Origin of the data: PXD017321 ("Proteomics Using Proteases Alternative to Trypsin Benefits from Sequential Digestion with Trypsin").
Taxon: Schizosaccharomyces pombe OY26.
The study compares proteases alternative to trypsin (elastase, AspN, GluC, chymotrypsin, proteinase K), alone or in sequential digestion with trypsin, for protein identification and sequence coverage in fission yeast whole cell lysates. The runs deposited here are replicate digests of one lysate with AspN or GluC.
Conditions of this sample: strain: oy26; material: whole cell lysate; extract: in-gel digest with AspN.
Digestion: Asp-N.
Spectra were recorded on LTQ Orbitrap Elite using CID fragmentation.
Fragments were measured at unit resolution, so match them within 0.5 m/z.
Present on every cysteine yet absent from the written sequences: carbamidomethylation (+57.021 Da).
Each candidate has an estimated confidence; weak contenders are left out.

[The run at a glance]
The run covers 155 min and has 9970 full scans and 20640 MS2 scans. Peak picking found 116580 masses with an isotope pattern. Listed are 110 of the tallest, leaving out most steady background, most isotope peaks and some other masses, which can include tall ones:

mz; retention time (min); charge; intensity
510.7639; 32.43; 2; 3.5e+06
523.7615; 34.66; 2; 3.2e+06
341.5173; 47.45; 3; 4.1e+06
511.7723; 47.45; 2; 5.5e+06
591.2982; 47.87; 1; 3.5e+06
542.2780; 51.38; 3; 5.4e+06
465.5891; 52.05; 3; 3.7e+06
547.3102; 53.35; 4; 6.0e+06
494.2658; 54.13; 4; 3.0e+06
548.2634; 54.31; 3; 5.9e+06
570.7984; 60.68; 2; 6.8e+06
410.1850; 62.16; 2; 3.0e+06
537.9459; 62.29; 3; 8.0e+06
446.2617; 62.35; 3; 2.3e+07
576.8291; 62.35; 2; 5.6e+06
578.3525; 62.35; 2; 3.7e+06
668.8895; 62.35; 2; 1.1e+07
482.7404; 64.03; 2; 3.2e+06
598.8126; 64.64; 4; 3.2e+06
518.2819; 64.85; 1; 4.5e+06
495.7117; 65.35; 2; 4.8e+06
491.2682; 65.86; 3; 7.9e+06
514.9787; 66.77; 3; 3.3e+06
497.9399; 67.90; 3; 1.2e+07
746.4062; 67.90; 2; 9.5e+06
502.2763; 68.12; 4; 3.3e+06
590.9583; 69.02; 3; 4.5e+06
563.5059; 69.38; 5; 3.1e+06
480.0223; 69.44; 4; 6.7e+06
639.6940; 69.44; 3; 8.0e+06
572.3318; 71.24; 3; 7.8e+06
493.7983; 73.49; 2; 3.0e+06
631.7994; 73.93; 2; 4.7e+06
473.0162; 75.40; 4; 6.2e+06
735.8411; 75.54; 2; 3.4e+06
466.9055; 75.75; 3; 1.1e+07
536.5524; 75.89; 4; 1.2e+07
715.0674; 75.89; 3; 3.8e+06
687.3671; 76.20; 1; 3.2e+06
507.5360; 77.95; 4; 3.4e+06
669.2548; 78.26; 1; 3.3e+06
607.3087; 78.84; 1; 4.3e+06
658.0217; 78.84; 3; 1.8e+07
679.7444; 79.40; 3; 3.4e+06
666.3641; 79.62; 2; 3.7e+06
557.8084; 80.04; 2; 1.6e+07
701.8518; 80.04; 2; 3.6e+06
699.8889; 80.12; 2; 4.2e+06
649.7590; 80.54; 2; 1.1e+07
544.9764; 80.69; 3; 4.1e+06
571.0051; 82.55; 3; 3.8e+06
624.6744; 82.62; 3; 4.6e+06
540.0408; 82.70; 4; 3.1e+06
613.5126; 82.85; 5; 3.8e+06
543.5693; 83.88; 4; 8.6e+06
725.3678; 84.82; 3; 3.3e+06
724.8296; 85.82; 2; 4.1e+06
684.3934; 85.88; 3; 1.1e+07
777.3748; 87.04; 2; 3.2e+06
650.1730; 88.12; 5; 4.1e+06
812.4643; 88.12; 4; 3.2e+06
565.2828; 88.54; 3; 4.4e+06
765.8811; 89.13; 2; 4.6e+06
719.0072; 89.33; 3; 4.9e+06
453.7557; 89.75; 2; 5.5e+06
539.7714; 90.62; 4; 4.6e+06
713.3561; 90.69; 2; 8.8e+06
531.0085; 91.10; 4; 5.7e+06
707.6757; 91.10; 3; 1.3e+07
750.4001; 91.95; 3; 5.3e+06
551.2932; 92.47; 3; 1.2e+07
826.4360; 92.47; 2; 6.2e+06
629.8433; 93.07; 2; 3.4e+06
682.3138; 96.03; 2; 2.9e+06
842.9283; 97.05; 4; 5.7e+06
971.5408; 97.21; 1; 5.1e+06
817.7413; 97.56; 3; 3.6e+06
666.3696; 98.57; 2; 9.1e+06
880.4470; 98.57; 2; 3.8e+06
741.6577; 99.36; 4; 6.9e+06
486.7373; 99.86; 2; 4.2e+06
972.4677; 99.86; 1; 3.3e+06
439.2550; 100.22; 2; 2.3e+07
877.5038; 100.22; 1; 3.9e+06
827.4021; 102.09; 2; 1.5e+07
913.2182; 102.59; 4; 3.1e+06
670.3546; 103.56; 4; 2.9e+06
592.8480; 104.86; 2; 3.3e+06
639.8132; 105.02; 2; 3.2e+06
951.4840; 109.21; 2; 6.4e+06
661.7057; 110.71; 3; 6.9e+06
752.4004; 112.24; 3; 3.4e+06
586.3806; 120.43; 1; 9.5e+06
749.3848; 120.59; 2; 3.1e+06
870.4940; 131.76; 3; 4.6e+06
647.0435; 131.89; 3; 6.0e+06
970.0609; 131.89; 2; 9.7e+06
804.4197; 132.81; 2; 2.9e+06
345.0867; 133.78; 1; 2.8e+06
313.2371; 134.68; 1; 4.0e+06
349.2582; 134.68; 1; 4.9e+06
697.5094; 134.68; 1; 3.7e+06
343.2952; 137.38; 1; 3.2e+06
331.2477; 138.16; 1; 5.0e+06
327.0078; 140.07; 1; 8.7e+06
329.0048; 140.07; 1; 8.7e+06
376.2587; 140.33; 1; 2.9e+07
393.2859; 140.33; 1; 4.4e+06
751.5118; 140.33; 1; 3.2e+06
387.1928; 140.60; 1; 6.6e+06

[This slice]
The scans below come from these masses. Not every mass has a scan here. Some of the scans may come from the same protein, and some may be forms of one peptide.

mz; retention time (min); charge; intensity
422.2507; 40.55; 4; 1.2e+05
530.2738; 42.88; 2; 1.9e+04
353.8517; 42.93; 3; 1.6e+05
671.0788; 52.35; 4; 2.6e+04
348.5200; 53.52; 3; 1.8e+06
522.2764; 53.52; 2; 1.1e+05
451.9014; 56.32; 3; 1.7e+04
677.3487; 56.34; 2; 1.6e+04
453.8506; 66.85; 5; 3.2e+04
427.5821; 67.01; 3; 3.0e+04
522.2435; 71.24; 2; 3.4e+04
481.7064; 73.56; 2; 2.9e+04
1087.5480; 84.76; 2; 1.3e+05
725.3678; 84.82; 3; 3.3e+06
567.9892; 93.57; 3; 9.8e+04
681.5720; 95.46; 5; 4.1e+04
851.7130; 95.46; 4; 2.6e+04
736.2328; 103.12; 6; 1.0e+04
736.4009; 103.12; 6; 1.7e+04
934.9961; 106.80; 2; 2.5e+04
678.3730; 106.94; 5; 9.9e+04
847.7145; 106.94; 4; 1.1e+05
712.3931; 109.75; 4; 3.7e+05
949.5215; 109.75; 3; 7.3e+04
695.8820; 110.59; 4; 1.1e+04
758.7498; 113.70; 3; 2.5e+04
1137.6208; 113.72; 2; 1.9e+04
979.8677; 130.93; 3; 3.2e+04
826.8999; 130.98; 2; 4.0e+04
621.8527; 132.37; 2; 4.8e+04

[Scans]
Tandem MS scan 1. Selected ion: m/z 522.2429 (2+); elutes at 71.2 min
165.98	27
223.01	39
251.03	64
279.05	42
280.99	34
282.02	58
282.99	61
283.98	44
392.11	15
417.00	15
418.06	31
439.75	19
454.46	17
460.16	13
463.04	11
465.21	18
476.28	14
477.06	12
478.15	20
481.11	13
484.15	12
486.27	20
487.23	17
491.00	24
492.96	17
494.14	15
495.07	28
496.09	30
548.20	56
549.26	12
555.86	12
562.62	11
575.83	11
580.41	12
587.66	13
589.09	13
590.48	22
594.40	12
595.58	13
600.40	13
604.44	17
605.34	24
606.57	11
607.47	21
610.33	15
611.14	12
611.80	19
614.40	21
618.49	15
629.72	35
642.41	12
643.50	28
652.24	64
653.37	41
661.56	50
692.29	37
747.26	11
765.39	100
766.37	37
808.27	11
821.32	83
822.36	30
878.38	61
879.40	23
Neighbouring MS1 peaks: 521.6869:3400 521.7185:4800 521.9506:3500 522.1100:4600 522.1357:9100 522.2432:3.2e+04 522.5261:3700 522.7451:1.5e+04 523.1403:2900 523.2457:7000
Rank 1: DYLRGSEGF, high, 99%
Source protein: Putative ribosomal RNA-processing protein 12 (rrp12, Q9C0X8)
Assignments:
mz,ion
165.98,y1
223.01,y2
251.03,a2
279.05,b2
392.11,b3
478.15,y5-H2O
496.09,y5
548.20,b4
549.26,b4 M+1
605.34,b5
652.24,y6
692.29,b6
765.39,y7
766.37,y7 M+1
821.32,b7
822.36,b7 M+1
878.38,b8
879.40,b8 M+1

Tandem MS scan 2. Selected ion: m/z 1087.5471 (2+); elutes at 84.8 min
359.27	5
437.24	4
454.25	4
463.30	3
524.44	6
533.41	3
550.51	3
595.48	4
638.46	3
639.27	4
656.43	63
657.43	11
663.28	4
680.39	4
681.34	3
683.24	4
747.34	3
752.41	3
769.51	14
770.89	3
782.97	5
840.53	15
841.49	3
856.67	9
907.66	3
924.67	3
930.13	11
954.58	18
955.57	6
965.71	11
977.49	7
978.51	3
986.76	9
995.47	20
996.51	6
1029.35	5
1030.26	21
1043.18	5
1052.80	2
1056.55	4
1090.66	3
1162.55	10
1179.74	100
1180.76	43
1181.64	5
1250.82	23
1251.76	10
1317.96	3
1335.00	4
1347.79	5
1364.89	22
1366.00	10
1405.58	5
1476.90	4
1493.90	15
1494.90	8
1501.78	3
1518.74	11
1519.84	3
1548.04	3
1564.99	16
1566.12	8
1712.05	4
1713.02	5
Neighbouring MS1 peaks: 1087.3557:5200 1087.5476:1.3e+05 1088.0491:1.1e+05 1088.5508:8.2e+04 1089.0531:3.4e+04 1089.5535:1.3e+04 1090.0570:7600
Rank 1: DEAFFAENAPKNALPAERIA, high, 99%
Source protein: Large ribosomal subunit protein eL6 (rpl6, P79071)
Assignments:
mz,ion
359.27,y3
463.30,b4
638.46,y6-H2O
656.43,y6
657.43,y6 M+1
663.28,b6-H2O
681.34,b6
752.41,y7-NH3
769.51,y7
782.97,y15 2+
840.53,y8
841.49,y8 M+1
856.67,y16 2+
930.13,y17 2+
954.58,y9
955.57,y9 M+1
965.71,y18 2+
977.49,b9-H2O
986.76,b18 2+
995.47,b9
996.51,b9 M+1
1030.26,y19 2+
1179.74,y11
1180.76,y11 M+1
1250.82,y12
1251.76,y12 M+1
1347.79,y13-NH3
1364.89,y13
1366.00,y13 M+1
1405.58,b13
1476.90,y14-NH3
1493.90,y14
1494.90,y14 M+1
1501.78,b14-NH3
1518.74,b14
1519.84,b14 M+1
1564.99,y15
1566.12,y15 M+1
1712.05,y16
1713.02,y16 M+1

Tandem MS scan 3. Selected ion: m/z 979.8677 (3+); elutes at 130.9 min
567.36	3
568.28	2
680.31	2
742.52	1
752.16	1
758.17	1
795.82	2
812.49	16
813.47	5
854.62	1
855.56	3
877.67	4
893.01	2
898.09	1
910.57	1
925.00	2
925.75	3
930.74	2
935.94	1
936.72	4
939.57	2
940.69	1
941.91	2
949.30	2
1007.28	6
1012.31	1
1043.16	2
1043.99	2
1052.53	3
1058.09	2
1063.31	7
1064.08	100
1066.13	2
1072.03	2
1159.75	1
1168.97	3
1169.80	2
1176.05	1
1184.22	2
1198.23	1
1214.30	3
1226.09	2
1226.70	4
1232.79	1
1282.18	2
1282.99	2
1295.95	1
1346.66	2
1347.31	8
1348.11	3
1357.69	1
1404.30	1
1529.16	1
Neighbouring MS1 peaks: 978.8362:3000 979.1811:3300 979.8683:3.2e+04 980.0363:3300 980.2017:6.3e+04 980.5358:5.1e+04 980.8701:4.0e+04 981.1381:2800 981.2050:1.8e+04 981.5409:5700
Rank 1: DEAIGSFVRAIGPEAMLRVLPLNLELN, fairly high, 90%
Source protein: Putative ribosomal RNA-processing protein 12 (rrp12, Q9C0X8)
Assignments:
mz,ion
812.49,y7
813.47,y7 M+1
925.75,y8
1007.28,b19 2+
1168.97,b22 2+
1226.70,y22 2+
1282.18,b24 2+
1346.66,b25 2+

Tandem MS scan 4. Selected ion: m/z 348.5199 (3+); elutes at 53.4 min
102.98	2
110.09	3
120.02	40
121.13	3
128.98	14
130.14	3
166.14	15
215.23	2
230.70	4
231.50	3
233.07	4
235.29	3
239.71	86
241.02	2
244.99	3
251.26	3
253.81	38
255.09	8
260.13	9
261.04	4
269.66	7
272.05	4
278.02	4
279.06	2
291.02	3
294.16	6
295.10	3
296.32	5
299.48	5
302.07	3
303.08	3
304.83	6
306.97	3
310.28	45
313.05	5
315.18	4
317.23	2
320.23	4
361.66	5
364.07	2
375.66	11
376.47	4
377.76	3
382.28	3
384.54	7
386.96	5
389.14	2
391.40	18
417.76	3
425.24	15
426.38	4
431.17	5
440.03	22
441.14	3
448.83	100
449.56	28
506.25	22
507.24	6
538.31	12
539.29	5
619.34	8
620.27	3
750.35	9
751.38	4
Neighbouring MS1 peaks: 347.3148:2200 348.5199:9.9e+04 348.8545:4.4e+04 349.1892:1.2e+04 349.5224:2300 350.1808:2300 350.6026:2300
Rank 1: DRPHLMKF, high, 99%
Source protein: Large ribosomal subunit protein eL6 (rpl6, P79071)
Assignments:
mz,ion
110.09,H immonium
120.02,F immonium
166.14,y1
253.81,b4 2+
255.09,b2-NH3
269.66,y4 2+
272.05,b2
294.16,y2
310.28,b5 2+
375.66,b6 2+
425.24,y3
426.38,y3 M+1
440.03,b7 2+
506.25,b4
507.24,b4 M+1
538.31,y4
539.29,y4 M+1
619.34,b5
620.27,b5 M+1
750.35,b6
751.38,b6 M+1

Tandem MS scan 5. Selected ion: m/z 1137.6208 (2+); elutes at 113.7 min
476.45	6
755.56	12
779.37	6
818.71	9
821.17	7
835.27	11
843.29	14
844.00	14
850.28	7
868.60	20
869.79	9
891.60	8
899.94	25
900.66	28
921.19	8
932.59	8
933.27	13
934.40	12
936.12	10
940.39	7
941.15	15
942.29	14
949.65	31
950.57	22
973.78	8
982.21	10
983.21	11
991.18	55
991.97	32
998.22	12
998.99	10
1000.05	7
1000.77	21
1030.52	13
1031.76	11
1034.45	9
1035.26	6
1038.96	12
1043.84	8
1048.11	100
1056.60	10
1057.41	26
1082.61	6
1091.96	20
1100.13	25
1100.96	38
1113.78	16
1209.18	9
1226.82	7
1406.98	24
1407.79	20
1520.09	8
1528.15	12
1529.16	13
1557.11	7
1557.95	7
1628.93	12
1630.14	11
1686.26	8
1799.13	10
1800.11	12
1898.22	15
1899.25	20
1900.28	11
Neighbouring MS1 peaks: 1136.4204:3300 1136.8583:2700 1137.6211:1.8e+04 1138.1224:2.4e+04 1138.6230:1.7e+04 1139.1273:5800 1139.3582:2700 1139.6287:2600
Rank 1: DLIATQLLPNREYTGLVTISG, high, 99%
Source protein: Superoxide dismutase 1 copper chaperone (ccs1, Q10357)
Assignments:
mz,ion
476.45,y5
755.56,b7
868.60,b8
869.79,b8 M+1
949.65,b17 2+
991.18,b18-H2O 2+
1406.98,y13
1407.79,y13 M+1
1520.09,y14
1528.15,b13
1529.16,b13 M+1
1628.93,b14
1686.26,b15
1799.13,b16
1800.11,b16 M+1
1898.22,b17
1899.25,b17 M+1

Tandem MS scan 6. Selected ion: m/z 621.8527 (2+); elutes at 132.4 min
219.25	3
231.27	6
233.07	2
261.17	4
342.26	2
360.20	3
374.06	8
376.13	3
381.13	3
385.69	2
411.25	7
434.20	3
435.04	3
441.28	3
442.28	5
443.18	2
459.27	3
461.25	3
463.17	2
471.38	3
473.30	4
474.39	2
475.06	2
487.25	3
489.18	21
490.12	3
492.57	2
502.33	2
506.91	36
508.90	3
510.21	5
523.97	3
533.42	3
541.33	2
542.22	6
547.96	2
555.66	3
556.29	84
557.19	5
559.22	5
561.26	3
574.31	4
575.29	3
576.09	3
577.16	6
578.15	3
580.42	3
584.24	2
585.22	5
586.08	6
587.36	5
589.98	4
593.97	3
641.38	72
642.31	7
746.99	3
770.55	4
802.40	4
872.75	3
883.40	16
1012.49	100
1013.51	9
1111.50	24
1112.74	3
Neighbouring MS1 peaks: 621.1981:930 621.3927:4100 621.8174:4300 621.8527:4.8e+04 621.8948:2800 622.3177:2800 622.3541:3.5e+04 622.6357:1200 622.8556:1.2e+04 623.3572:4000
Rank 1: DPYLIPALEVI, high, 99%
Source protein: Putative ribosomal RNA-processing protein 12 (rrp12, Q9C0X8)
Assignments:
mz,ion
231.27,y2
342.26,y3-H2O
360.20,y3
376.13,b3
461.25,a4
473.30,y4
489.18,b4
490.12,b4 M+1
584.24,b5-H2O
641.38,y6
642.31,y6 M+1
770.55,b7
883.40,b8
1012.49,b9
1013.51,b9 M+1
1111.50,b10

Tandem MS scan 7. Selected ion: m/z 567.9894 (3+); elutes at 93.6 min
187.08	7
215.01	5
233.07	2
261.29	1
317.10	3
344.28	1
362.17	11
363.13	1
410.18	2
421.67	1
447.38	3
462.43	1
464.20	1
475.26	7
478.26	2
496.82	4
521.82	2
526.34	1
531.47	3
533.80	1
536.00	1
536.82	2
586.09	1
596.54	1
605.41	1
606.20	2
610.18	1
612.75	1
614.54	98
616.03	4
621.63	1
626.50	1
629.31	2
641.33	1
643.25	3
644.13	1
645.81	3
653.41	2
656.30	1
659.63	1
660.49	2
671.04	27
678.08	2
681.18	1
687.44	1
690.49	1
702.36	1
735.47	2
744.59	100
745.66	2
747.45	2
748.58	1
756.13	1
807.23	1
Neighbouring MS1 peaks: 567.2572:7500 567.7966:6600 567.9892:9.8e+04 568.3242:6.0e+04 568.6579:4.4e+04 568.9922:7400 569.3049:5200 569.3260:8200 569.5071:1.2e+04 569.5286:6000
Rank 1: DVFLPNRISELKLSA, high, 99%
Source protein: Diacylglycerol O-acyltransferase 1 (dga1, O74850)
Assignments:
mz,ion
187.08,a2
215.01,b2
362.17,b3
363.13,b3 M+1
475.26,b4
496.82,y13 3+
521.82,b9 2+
531.47,y5
614.54,y11 2+
671.04,y12 2+
744.59,y13 2+
747.45,y7

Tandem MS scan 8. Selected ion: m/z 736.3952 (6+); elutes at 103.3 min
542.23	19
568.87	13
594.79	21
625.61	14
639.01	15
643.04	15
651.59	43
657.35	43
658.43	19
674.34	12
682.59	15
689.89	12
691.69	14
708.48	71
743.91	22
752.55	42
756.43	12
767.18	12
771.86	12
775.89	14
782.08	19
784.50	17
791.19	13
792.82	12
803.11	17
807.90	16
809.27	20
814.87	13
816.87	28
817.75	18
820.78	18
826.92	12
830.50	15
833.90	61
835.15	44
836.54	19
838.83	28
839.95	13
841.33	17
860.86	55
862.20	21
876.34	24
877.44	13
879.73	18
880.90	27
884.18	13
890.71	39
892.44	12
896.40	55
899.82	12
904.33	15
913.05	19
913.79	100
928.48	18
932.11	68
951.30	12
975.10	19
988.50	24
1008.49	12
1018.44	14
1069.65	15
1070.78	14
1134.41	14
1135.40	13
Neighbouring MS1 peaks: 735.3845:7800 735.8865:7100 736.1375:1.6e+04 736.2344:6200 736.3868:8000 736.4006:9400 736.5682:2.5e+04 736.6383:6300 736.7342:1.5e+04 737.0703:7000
Rank 1: DQKAVDAKLLPAIKAIPNMKEYLAASFALSN(+0.98)GDRPHLMKF, low, 40%
Source protein: Large ribosomal subunit protein eL6 (rpl6, P79071), if the peptide is right
Assignments:
mz,ion
542.23,b5
657.35,b6
658.43,b6 M+1
682.59,b13 2+
708.48,y12 2+
782.08,b15 2+
860.86,y15 2+
896.40,y16 2+
913.79,y24 3+
928.48,y7
932.11,y17 2+

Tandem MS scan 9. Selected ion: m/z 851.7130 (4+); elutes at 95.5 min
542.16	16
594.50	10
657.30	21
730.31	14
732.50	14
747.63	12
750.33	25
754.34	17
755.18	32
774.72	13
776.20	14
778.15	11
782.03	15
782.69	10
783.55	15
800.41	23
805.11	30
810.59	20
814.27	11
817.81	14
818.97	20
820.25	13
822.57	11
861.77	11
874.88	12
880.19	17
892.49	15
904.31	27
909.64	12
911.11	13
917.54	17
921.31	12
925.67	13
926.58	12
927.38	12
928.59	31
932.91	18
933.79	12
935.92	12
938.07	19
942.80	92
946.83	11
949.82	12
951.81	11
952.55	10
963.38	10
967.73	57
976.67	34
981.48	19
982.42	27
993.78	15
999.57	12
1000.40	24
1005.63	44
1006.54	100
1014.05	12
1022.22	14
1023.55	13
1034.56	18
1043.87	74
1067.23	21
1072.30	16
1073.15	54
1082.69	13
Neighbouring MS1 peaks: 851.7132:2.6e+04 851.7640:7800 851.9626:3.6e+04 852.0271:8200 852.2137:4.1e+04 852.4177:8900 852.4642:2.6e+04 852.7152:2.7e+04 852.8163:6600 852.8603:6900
Rank 1: DQKAVDAKLLPAIKAIPNM(+15.99)KEYLAASFALSNG, fairly high, 90%
Source protein: Large ribosomal subunit protein eL6 (rpl6, P79071)
Assignments:
mz,ion
542.16,b5 or b10 2+
657.30,b6
1082.69,b10

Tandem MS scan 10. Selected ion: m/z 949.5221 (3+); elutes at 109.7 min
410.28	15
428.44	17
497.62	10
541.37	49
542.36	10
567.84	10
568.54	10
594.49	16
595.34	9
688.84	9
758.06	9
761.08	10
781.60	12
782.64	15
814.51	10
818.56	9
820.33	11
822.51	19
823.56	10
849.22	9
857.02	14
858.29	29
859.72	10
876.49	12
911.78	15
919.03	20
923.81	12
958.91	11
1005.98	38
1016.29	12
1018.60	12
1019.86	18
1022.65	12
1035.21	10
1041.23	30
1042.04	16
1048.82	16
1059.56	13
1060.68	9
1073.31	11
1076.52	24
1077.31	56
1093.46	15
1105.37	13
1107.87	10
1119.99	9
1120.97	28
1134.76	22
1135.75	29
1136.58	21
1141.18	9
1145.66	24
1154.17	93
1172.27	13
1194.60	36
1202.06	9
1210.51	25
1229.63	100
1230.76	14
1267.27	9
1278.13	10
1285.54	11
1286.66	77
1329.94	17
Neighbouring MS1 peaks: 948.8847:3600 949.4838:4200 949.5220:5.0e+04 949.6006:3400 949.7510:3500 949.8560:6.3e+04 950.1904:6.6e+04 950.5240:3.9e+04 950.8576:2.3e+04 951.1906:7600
Rank 1: DAKLLPAIKAIPNMKEYLAASFALSNG, fairly high, 90%
Source protein: Large ribosomal subunit protein eL6 (rpl6, P79071)
Assignments:
mz,ion
410.28,b4-H2O
428.44,b4
541.37,b5
542.36,b5 M+1
822.51,b8
823.56,b8 M+1
857.02,y16 2+
1005.98,b18 2+
1041.23,b19 2+
1076.52,b20 2+
1105.37,y21 2+
1134.76,b11
1210.51,y23 2+
1229.63,b23 2+

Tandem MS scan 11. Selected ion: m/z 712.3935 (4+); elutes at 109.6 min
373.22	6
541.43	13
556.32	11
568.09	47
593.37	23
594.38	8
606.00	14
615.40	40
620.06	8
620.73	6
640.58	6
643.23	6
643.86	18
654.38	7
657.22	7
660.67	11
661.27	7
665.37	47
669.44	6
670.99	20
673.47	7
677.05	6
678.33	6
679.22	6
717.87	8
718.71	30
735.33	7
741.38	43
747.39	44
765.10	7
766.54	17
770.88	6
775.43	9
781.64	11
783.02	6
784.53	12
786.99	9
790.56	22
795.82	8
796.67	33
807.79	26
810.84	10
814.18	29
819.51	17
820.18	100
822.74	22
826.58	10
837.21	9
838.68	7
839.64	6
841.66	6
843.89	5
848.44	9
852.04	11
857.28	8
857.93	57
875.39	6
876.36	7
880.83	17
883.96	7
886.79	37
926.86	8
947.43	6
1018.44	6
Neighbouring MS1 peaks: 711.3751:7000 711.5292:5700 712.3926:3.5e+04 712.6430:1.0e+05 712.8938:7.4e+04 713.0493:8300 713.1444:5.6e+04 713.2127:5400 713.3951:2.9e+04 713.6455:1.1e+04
The same neutral mass as scan 10, in a different charge state and at about the same time. The peaks in common include scan 10's b5, b8 and y16 2+.
Rank 1: DAKLLPAIKAIPNMKEYLAASFALSNG, fairly high, 90%
Source protein: Large ribosomal subunit protein eL6 (rpl6, P79071)
Assignments:
mz,ion
541.43,b5
568.09,b11 2+
670.99,b18 3+
747.39,b21 3+
766.54,y8
819.51,y9-H2O
820.18,b23 3+
822.74,b8
857.28,y16 2+
857.93,b24 3+
886.79,b25 3+

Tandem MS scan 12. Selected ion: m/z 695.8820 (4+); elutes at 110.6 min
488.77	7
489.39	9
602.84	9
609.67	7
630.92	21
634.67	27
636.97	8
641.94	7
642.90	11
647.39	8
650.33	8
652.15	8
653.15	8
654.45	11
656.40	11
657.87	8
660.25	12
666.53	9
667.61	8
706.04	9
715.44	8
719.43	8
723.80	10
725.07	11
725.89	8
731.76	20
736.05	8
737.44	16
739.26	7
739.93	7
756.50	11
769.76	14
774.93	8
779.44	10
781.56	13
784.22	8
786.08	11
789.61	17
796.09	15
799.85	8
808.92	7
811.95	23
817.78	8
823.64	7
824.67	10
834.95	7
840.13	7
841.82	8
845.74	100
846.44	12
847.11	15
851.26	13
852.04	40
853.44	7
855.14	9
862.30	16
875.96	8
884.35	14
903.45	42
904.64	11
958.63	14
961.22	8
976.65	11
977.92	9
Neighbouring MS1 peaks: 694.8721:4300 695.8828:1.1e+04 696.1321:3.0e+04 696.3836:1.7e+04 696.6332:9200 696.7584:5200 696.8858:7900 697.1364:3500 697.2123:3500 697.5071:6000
Rank 1: DITQIPKVYGLCRFIPTEEKIFL, fairly high, 90%
Source protein: Superoxide dismutase 1 copper chaperone (ccs1, Q10357)
Assignments:
mz,ion
488.77,y8 2+
650.33,b6-H2O
779.44,b7-NH3
846.44,b14 2+
903.45,b15 2+
976.65,y8

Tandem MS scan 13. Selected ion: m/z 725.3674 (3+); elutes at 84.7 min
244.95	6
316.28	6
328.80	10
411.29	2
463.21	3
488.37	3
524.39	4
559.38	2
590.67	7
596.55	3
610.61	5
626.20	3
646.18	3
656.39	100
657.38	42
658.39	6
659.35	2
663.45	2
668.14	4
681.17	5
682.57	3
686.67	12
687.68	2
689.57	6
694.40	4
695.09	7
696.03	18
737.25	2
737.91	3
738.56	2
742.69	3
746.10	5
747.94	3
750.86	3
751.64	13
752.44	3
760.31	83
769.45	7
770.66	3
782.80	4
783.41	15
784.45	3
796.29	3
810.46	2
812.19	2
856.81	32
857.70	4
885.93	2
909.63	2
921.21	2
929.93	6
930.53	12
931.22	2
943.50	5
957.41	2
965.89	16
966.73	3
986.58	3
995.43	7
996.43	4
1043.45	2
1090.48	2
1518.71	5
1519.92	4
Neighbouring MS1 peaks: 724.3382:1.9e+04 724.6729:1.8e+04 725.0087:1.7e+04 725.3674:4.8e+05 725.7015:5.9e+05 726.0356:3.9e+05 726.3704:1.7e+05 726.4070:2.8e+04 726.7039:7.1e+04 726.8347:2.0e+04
The same neutral mass as scan 2, in a different charge state and at about the same time. Shared peaks include scan 2's b14, b18 2+, y6, y7, y15 2+, y16 2+, y17 2+ and y18 2+.
Rank 1: DEAFFAENAPKNALPAERIA, high, 99%
Source protein: Large ribosomal subunit protein eL6 (rpl6, P79071)
Assignments:
mz,ion
316.28,b3
328.80,y6 2+
463.21,b4
488.37,y4
559.38,y5
590.67,y11 2+
626.20,y12 2+
656.39,y6
657.38,y6 M+1
696.03,b19 3+
751.64,b14-NH3 2+ or y7-H2O
760.31,b14 2+
769.45,y7
783.41,y15 2+
810.46,b7
856.81,y16 2+
929.93,y17 2+
965.89,y18 2+
986.58,b18 2+
995.43,b9
996.43,b9 M+1
1518.71,b14

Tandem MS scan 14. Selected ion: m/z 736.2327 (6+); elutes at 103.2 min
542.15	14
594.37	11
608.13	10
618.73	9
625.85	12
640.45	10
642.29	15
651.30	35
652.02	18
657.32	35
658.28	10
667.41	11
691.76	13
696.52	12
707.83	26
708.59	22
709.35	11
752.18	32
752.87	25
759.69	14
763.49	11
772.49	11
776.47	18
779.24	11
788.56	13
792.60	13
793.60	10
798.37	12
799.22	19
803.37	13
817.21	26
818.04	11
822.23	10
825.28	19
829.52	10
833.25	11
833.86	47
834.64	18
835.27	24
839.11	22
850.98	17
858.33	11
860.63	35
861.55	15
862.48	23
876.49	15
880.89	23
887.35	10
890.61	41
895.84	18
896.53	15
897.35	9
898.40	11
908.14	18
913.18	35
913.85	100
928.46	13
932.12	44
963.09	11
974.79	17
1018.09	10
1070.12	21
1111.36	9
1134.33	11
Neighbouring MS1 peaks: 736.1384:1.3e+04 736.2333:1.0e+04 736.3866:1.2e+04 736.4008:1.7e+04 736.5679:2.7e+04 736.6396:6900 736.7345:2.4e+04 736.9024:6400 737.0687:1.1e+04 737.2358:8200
Rank 1: DQKAVDAKLLPAIKAIPNMKEYLAASFALSNGDRPHLMKF, fairly high, 90%
Source protein: Large ribosomal subunit protein eL6 (rpl6, P79071)
Assignments:
mz,ion
542.15,b5 or b10 2+
651.30,y11 2+
657.32,b6
658.28,b6 M+1
772.49,y6
860.63,y15 2+
913.18,y24 3+
928.46,y7
1134.33,y20 2+

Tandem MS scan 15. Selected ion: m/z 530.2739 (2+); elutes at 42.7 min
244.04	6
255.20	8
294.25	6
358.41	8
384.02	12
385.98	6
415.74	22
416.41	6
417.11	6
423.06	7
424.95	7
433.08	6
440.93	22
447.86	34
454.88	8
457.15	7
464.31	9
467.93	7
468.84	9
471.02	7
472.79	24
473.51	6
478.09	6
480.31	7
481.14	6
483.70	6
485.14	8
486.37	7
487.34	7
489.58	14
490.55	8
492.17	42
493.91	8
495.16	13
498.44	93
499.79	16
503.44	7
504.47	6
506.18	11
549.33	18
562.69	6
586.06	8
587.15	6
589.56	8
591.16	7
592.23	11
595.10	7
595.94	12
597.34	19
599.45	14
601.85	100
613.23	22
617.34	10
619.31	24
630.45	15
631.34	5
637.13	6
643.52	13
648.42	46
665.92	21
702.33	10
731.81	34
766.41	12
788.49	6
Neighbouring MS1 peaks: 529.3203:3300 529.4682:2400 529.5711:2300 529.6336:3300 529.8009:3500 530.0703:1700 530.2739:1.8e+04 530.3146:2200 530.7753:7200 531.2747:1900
Relative to scan 4, the neutral mass is about 16.00 Da heavier. Recurring here: scan 4's b4, b5 and y2. Moved by the same mass, divided by the ion's charge: scan 4's b6 to 766.41, b7 2+ to 447.86.
Rank 1: DRPHLM(+15.99)KF, high, 99%
Source protein: Large ribosomal subunit protein eL6 (rpl6, P79071)
Assignments:
mz,ion
244.04,a2
255.20,b2-NH3
294.25,y2
447.86,b7 2+
472.79,y7 2+
506.18,b4
619.31,b5
766.41,b6
788.49,y6

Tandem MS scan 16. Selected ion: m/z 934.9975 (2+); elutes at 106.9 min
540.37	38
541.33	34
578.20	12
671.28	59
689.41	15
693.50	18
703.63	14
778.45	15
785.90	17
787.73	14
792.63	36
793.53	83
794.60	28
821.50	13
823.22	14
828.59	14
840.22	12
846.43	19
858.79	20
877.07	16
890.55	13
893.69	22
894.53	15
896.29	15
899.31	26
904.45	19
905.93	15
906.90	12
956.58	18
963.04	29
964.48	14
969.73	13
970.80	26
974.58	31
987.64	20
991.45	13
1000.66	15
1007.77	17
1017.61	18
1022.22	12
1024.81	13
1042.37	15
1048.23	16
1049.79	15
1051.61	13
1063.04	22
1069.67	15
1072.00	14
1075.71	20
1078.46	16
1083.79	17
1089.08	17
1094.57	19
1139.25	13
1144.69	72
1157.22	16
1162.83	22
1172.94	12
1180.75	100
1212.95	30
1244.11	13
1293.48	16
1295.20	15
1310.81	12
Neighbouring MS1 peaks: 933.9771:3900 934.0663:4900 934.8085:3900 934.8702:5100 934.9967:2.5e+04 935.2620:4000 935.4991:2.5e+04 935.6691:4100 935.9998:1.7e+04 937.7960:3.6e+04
Rank 1: (+42.01)-SEETSIPGIIASTPPISK, fairly high, 90%
Source protein: Diacylglycerol O-acyltransferase 1 (dga1, O74850)
Assignments:
mz,ion
671.28,b6-H2O
689.41,b6
956.58,b9
1051.61,b10-H2O
1069.67,b10
1083.79,y11
1180.75,y12

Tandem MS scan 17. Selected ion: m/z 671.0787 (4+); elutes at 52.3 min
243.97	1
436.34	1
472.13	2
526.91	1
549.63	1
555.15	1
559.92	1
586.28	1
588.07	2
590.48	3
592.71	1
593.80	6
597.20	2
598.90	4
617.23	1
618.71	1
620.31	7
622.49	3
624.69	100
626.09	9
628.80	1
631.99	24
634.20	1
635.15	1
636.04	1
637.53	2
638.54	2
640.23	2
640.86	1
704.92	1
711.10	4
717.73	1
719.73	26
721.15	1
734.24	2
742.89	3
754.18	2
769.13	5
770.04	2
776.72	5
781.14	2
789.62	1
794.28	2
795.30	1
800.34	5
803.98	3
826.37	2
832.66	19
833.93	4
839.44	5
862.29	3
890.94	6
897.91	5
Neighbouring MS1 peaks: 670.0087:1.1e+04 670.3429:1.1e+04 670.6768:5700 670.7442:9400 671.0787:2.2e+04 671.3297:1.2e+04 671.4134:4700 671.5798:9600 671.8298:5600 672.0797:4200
Rank 1: no peptide assigned

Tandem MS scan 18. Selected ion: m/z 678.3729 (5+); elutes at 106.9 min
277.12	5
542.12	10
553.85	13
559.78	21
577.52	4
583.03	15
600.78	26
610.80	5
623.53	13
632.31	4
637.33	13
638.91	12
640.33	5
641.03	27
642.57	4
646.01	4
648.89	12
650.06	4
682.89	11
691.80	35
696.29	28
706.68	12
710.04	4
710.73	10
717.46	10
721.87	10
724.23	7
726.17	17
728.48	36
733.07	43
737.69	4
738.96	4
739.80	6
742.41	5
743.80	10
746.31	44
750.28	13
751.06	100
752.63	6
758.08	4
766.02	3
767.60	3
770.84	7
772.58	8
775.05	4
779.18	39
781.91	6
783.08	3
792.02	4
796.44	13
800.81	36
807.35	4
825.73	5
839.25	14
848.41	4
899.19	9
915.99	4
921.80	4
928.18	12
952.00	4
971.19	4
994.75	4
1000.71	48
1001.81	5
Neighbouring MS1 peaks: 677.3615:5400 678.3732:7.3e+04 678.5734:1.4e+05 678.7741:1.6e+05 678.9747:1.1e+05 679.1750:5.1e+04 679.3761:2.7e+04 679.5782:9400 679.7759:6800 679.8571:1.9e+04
Rank 1: DQKAVDAKLLPAIKAIPNMKEYLAASFALSNG, fairly high, 90%
Source protein: Large ribosomal subunit protein eL6 (rpl6, P79071)
Assignments:
mz,ion
277.12,y3
542.12,b5 or b10 2+
640.33,b6-NH3
682.89,b13 2+
728.48,b7
746.31,b14 2+

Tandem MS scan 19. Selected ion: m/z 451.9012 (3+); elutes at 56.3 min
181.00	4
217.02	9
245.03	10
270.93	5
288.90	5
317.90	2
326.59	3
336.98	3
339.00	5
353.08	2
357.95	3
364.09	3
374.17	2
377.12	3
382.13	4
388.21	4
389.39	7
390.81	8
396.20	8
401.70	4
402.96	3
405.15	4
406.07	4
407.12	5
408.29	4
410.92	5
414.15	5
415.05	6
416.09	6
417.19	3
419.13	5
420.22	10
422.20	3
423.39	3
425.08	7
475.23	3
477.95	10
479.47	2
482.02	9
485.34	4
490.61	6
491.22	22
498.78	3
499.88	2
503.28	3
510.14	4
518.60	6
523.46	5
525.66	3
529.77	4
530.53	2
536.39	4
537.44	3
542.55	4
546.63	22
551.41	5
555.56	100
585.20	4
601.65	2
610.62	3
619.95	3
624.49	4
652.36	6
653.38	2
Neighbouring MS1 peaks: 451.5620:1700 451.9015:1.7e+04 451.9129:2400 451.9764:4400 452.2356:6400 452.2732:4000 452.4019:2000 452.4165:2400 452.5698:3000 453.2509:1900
Rank 1: DEESLKTYKIQ, fairly high, 95%
Source protein: Deubiquitination-protection protein dph1 (dph1, Q10169)
Assignments:
mz,ion
217.02,a2
245.03,b2
374.17,b3
388.21,y3
482.02,y8-H2O 2+
491.22,y8 2+
546.63,y9-H2O 2+ or y9-NH3 2+
551.41,y4
555.56,y9 2+
652.36,y5
653.38,y5 M+1

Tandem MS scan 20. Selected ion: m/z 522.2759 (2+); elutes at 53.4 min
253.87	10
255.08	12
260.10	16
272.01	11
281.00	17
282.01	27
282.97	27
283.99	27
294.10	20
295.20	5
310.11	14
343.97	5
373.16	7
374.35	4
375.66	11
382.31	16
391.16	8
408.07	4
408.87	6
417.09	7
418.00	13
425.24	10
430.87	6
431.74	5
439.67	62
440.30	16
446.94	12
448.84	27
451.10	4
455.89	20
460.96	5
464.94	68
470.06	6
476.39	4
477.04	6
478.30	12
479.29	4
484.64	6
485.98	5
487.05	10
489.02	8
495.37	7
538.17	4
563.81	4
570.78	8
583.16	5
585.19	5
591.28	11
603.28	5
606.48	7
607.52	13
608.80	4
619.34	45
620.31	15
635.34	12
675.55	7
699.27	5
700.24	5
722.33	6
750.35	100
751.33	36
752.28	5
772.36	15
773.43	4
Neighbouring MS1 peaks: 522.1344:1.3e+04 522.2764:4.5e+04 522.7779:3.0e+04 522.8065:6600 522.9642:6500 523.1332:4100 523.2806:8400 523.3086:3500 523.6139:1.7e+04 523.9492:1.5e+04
The same neutral mass as scan 4, in a different charge state and at about the same time. The peaks in common include scan 4's b2, b5, b6, b7 2+, y2, y3 and y4.
Rank 1: DRPHLMKF, high, 99%
Source protein: Large ribosomal subunit protein eL6 (rpl6, P79071)
Assignments:
mz,ion
255.08,b2-NH3
272.01,b2
294.10,y2
425.24,y3
439.67,b7 2+
464.94,y7 2+
538.17,y4
591.28,a5
619.34,b5
620.31,b5 M+1
722.33,a6
750.35,b6
751.33,b6 M+1
772.36,y6
773.43,y6 M+1

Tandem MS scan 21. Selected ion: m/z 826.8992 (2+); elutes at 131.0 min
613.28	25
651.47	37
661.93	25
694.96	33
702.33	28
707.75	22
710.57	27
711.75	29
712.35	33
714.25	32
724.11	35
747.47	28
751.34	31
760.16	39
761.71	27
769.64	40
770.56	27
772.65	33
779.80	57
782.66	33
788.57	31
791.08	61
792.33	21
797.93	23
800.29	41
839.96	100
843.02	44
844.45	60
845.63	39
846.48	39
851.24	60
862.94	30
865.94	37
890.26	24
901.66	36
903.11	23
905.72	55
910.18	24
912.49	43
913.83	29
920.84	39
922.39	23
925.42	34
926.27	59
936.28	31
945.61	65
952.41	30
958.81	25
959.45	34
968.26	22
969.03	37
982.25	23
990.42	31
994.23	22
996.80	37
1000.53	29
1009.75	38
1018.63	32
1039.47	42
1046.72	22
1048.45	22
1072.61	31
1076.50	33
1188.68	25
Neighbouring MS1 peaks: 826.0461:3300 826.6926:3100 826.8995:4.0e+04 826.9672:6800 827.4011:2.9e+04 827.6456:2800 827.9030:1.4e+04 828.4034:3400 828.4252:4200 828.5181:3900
Rank 1: no peptide assigned

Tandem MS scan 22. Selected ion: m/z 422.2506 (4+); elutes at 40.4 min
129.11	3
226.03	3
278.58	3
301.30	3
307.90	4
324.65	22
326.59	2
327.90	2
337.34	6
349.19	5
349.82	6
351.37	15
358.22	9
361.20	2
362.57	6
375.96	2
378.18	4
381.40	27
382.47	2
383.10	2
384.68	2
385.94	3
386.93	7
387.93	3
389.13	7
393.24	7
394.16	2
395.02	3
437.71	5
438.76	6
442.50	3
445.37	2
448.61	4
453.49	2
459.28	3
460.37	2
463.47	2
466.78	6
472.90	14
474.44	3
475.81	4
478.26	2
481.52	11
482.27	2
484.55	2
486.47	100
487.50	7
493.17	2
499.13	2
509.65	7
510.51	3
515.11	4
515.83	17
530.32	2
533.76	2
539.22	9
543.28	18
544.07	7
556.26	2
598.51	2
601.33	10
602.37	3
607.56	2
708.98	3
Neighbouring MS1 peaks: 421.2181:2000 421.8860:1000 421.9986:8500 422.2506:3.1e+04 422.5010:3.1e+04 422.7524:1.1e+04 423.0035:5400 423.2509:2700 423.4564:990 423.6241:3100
Rank 1: not identified

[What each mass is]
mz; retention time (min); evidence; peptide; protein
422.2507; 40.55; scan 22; unknown; -
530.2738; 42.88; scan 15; DRPHLM(+15.99)KF; rpl6
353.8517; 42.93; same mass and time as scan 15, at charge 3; DRPHLM(+15.99)KF; rpl6
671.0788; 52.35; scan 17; unknown; -
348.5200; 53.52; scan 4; DRPHLMKF; rpl6
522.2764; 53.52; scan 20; DRPHLMKF; rpl6
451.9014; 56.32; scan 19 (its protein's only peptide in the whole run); DEESLKTYKIQ; dph1 (rests on one peptide)
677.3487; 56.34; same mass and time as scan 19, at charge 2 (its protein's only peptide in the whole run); DEESLKTYKIQ; dph1 (rests on one peptide)
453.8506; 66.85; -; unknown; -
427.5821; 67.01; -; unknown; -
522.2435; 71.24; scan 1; DYLRGSEGF; rrp12
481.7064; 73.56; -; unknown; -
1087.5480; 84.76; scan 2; DEAFFAENAPKNALPAERIA; rpl6
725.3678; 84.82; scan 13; DEAFFAENAPKNALPAERIA; rpl6
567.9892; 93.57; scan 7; DVFLPNRISELKLSA; dga1
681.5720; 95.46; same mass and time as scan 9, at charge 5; DQKAVDAKLLPAIKAIPNM(+15.99)KEYLAASFALSNG; rpl6
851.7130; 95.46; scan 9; DQKAVDAKLLPAIKAIPNM(+15.99)KEYLAASFALSNG; rpl6
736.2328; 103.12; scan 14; DQKAVDAKLLPAIKAIPNMKEYLAASFALSNGDRPHLMKF; rpl6
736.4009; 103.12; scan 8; DQKAVDAKLLPAIKAIPNMKEYLAASFALSN(+0.98)GDRPHLMKF (only a guess); rpl6, if the peptide is right
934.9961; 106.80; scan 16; (+42.01)-SEETSIPGIIASTPPISK; dga1
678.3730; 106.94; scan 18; DQKAVDAKLLPAIKAIPNMKEYLAASFALSNG; rpl6
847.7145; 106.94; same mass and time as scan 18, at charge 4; DQKAVDAKLLPAIKAIPNMKEYLAASFALSNG; rpl6
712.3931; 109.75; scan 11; DAKLLPAIKAIPNMKEYLAASFALSNG; rpl6
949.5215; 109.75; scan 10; DAKLLPAIKAIPNMKEYLAASFALSNG; rpl6
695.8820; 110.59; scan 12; DITQIPKVYGLCRFIPTEEKIFL; ccs1
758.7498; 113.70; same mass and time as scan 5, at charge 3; DLIATQLLPNREYTGLVTISG; ccs1
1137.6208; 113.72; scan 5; DLIATQLLPNREYTGLVTISG; ccs1
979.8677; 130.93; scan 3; DEAIGSFVRAIGPEAMLRVLPLNLELN; rrp12
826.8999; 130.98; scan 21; unknown; -
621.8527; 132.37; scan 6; DPYLIPALEVI; rrp12

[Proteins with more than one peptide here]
- Scans 1, 3 and 6: 3 peptides of Putative ribosomal RNA-processing protein 12 (rrp12, Q9C0X8). These scans cover residues 402-421 and 428-454 of its 1163 residues.
- Scans 2, 4, 9, 10, 11, 13, 14, 15, 18 and 20: 5 peptides of Large ribosomal subunit protein eL6 (rpl6, P79071). These scans cover residues 136-195 of its 195 residues. Scan 8 may belong here too.
- Scans 5 and 12: 2 peptides of Superoxide dismutase 1 copper chaperone (ccs1, Q10357). These scans cover residues 84-127 of its 297 residues.
- Scans 7 and 16: 2 peptides of Diacylglycerol O-acyltransferase 1 (dga1, O74850). These scans cover residues 2-19 and 331-345 of its 345 residues.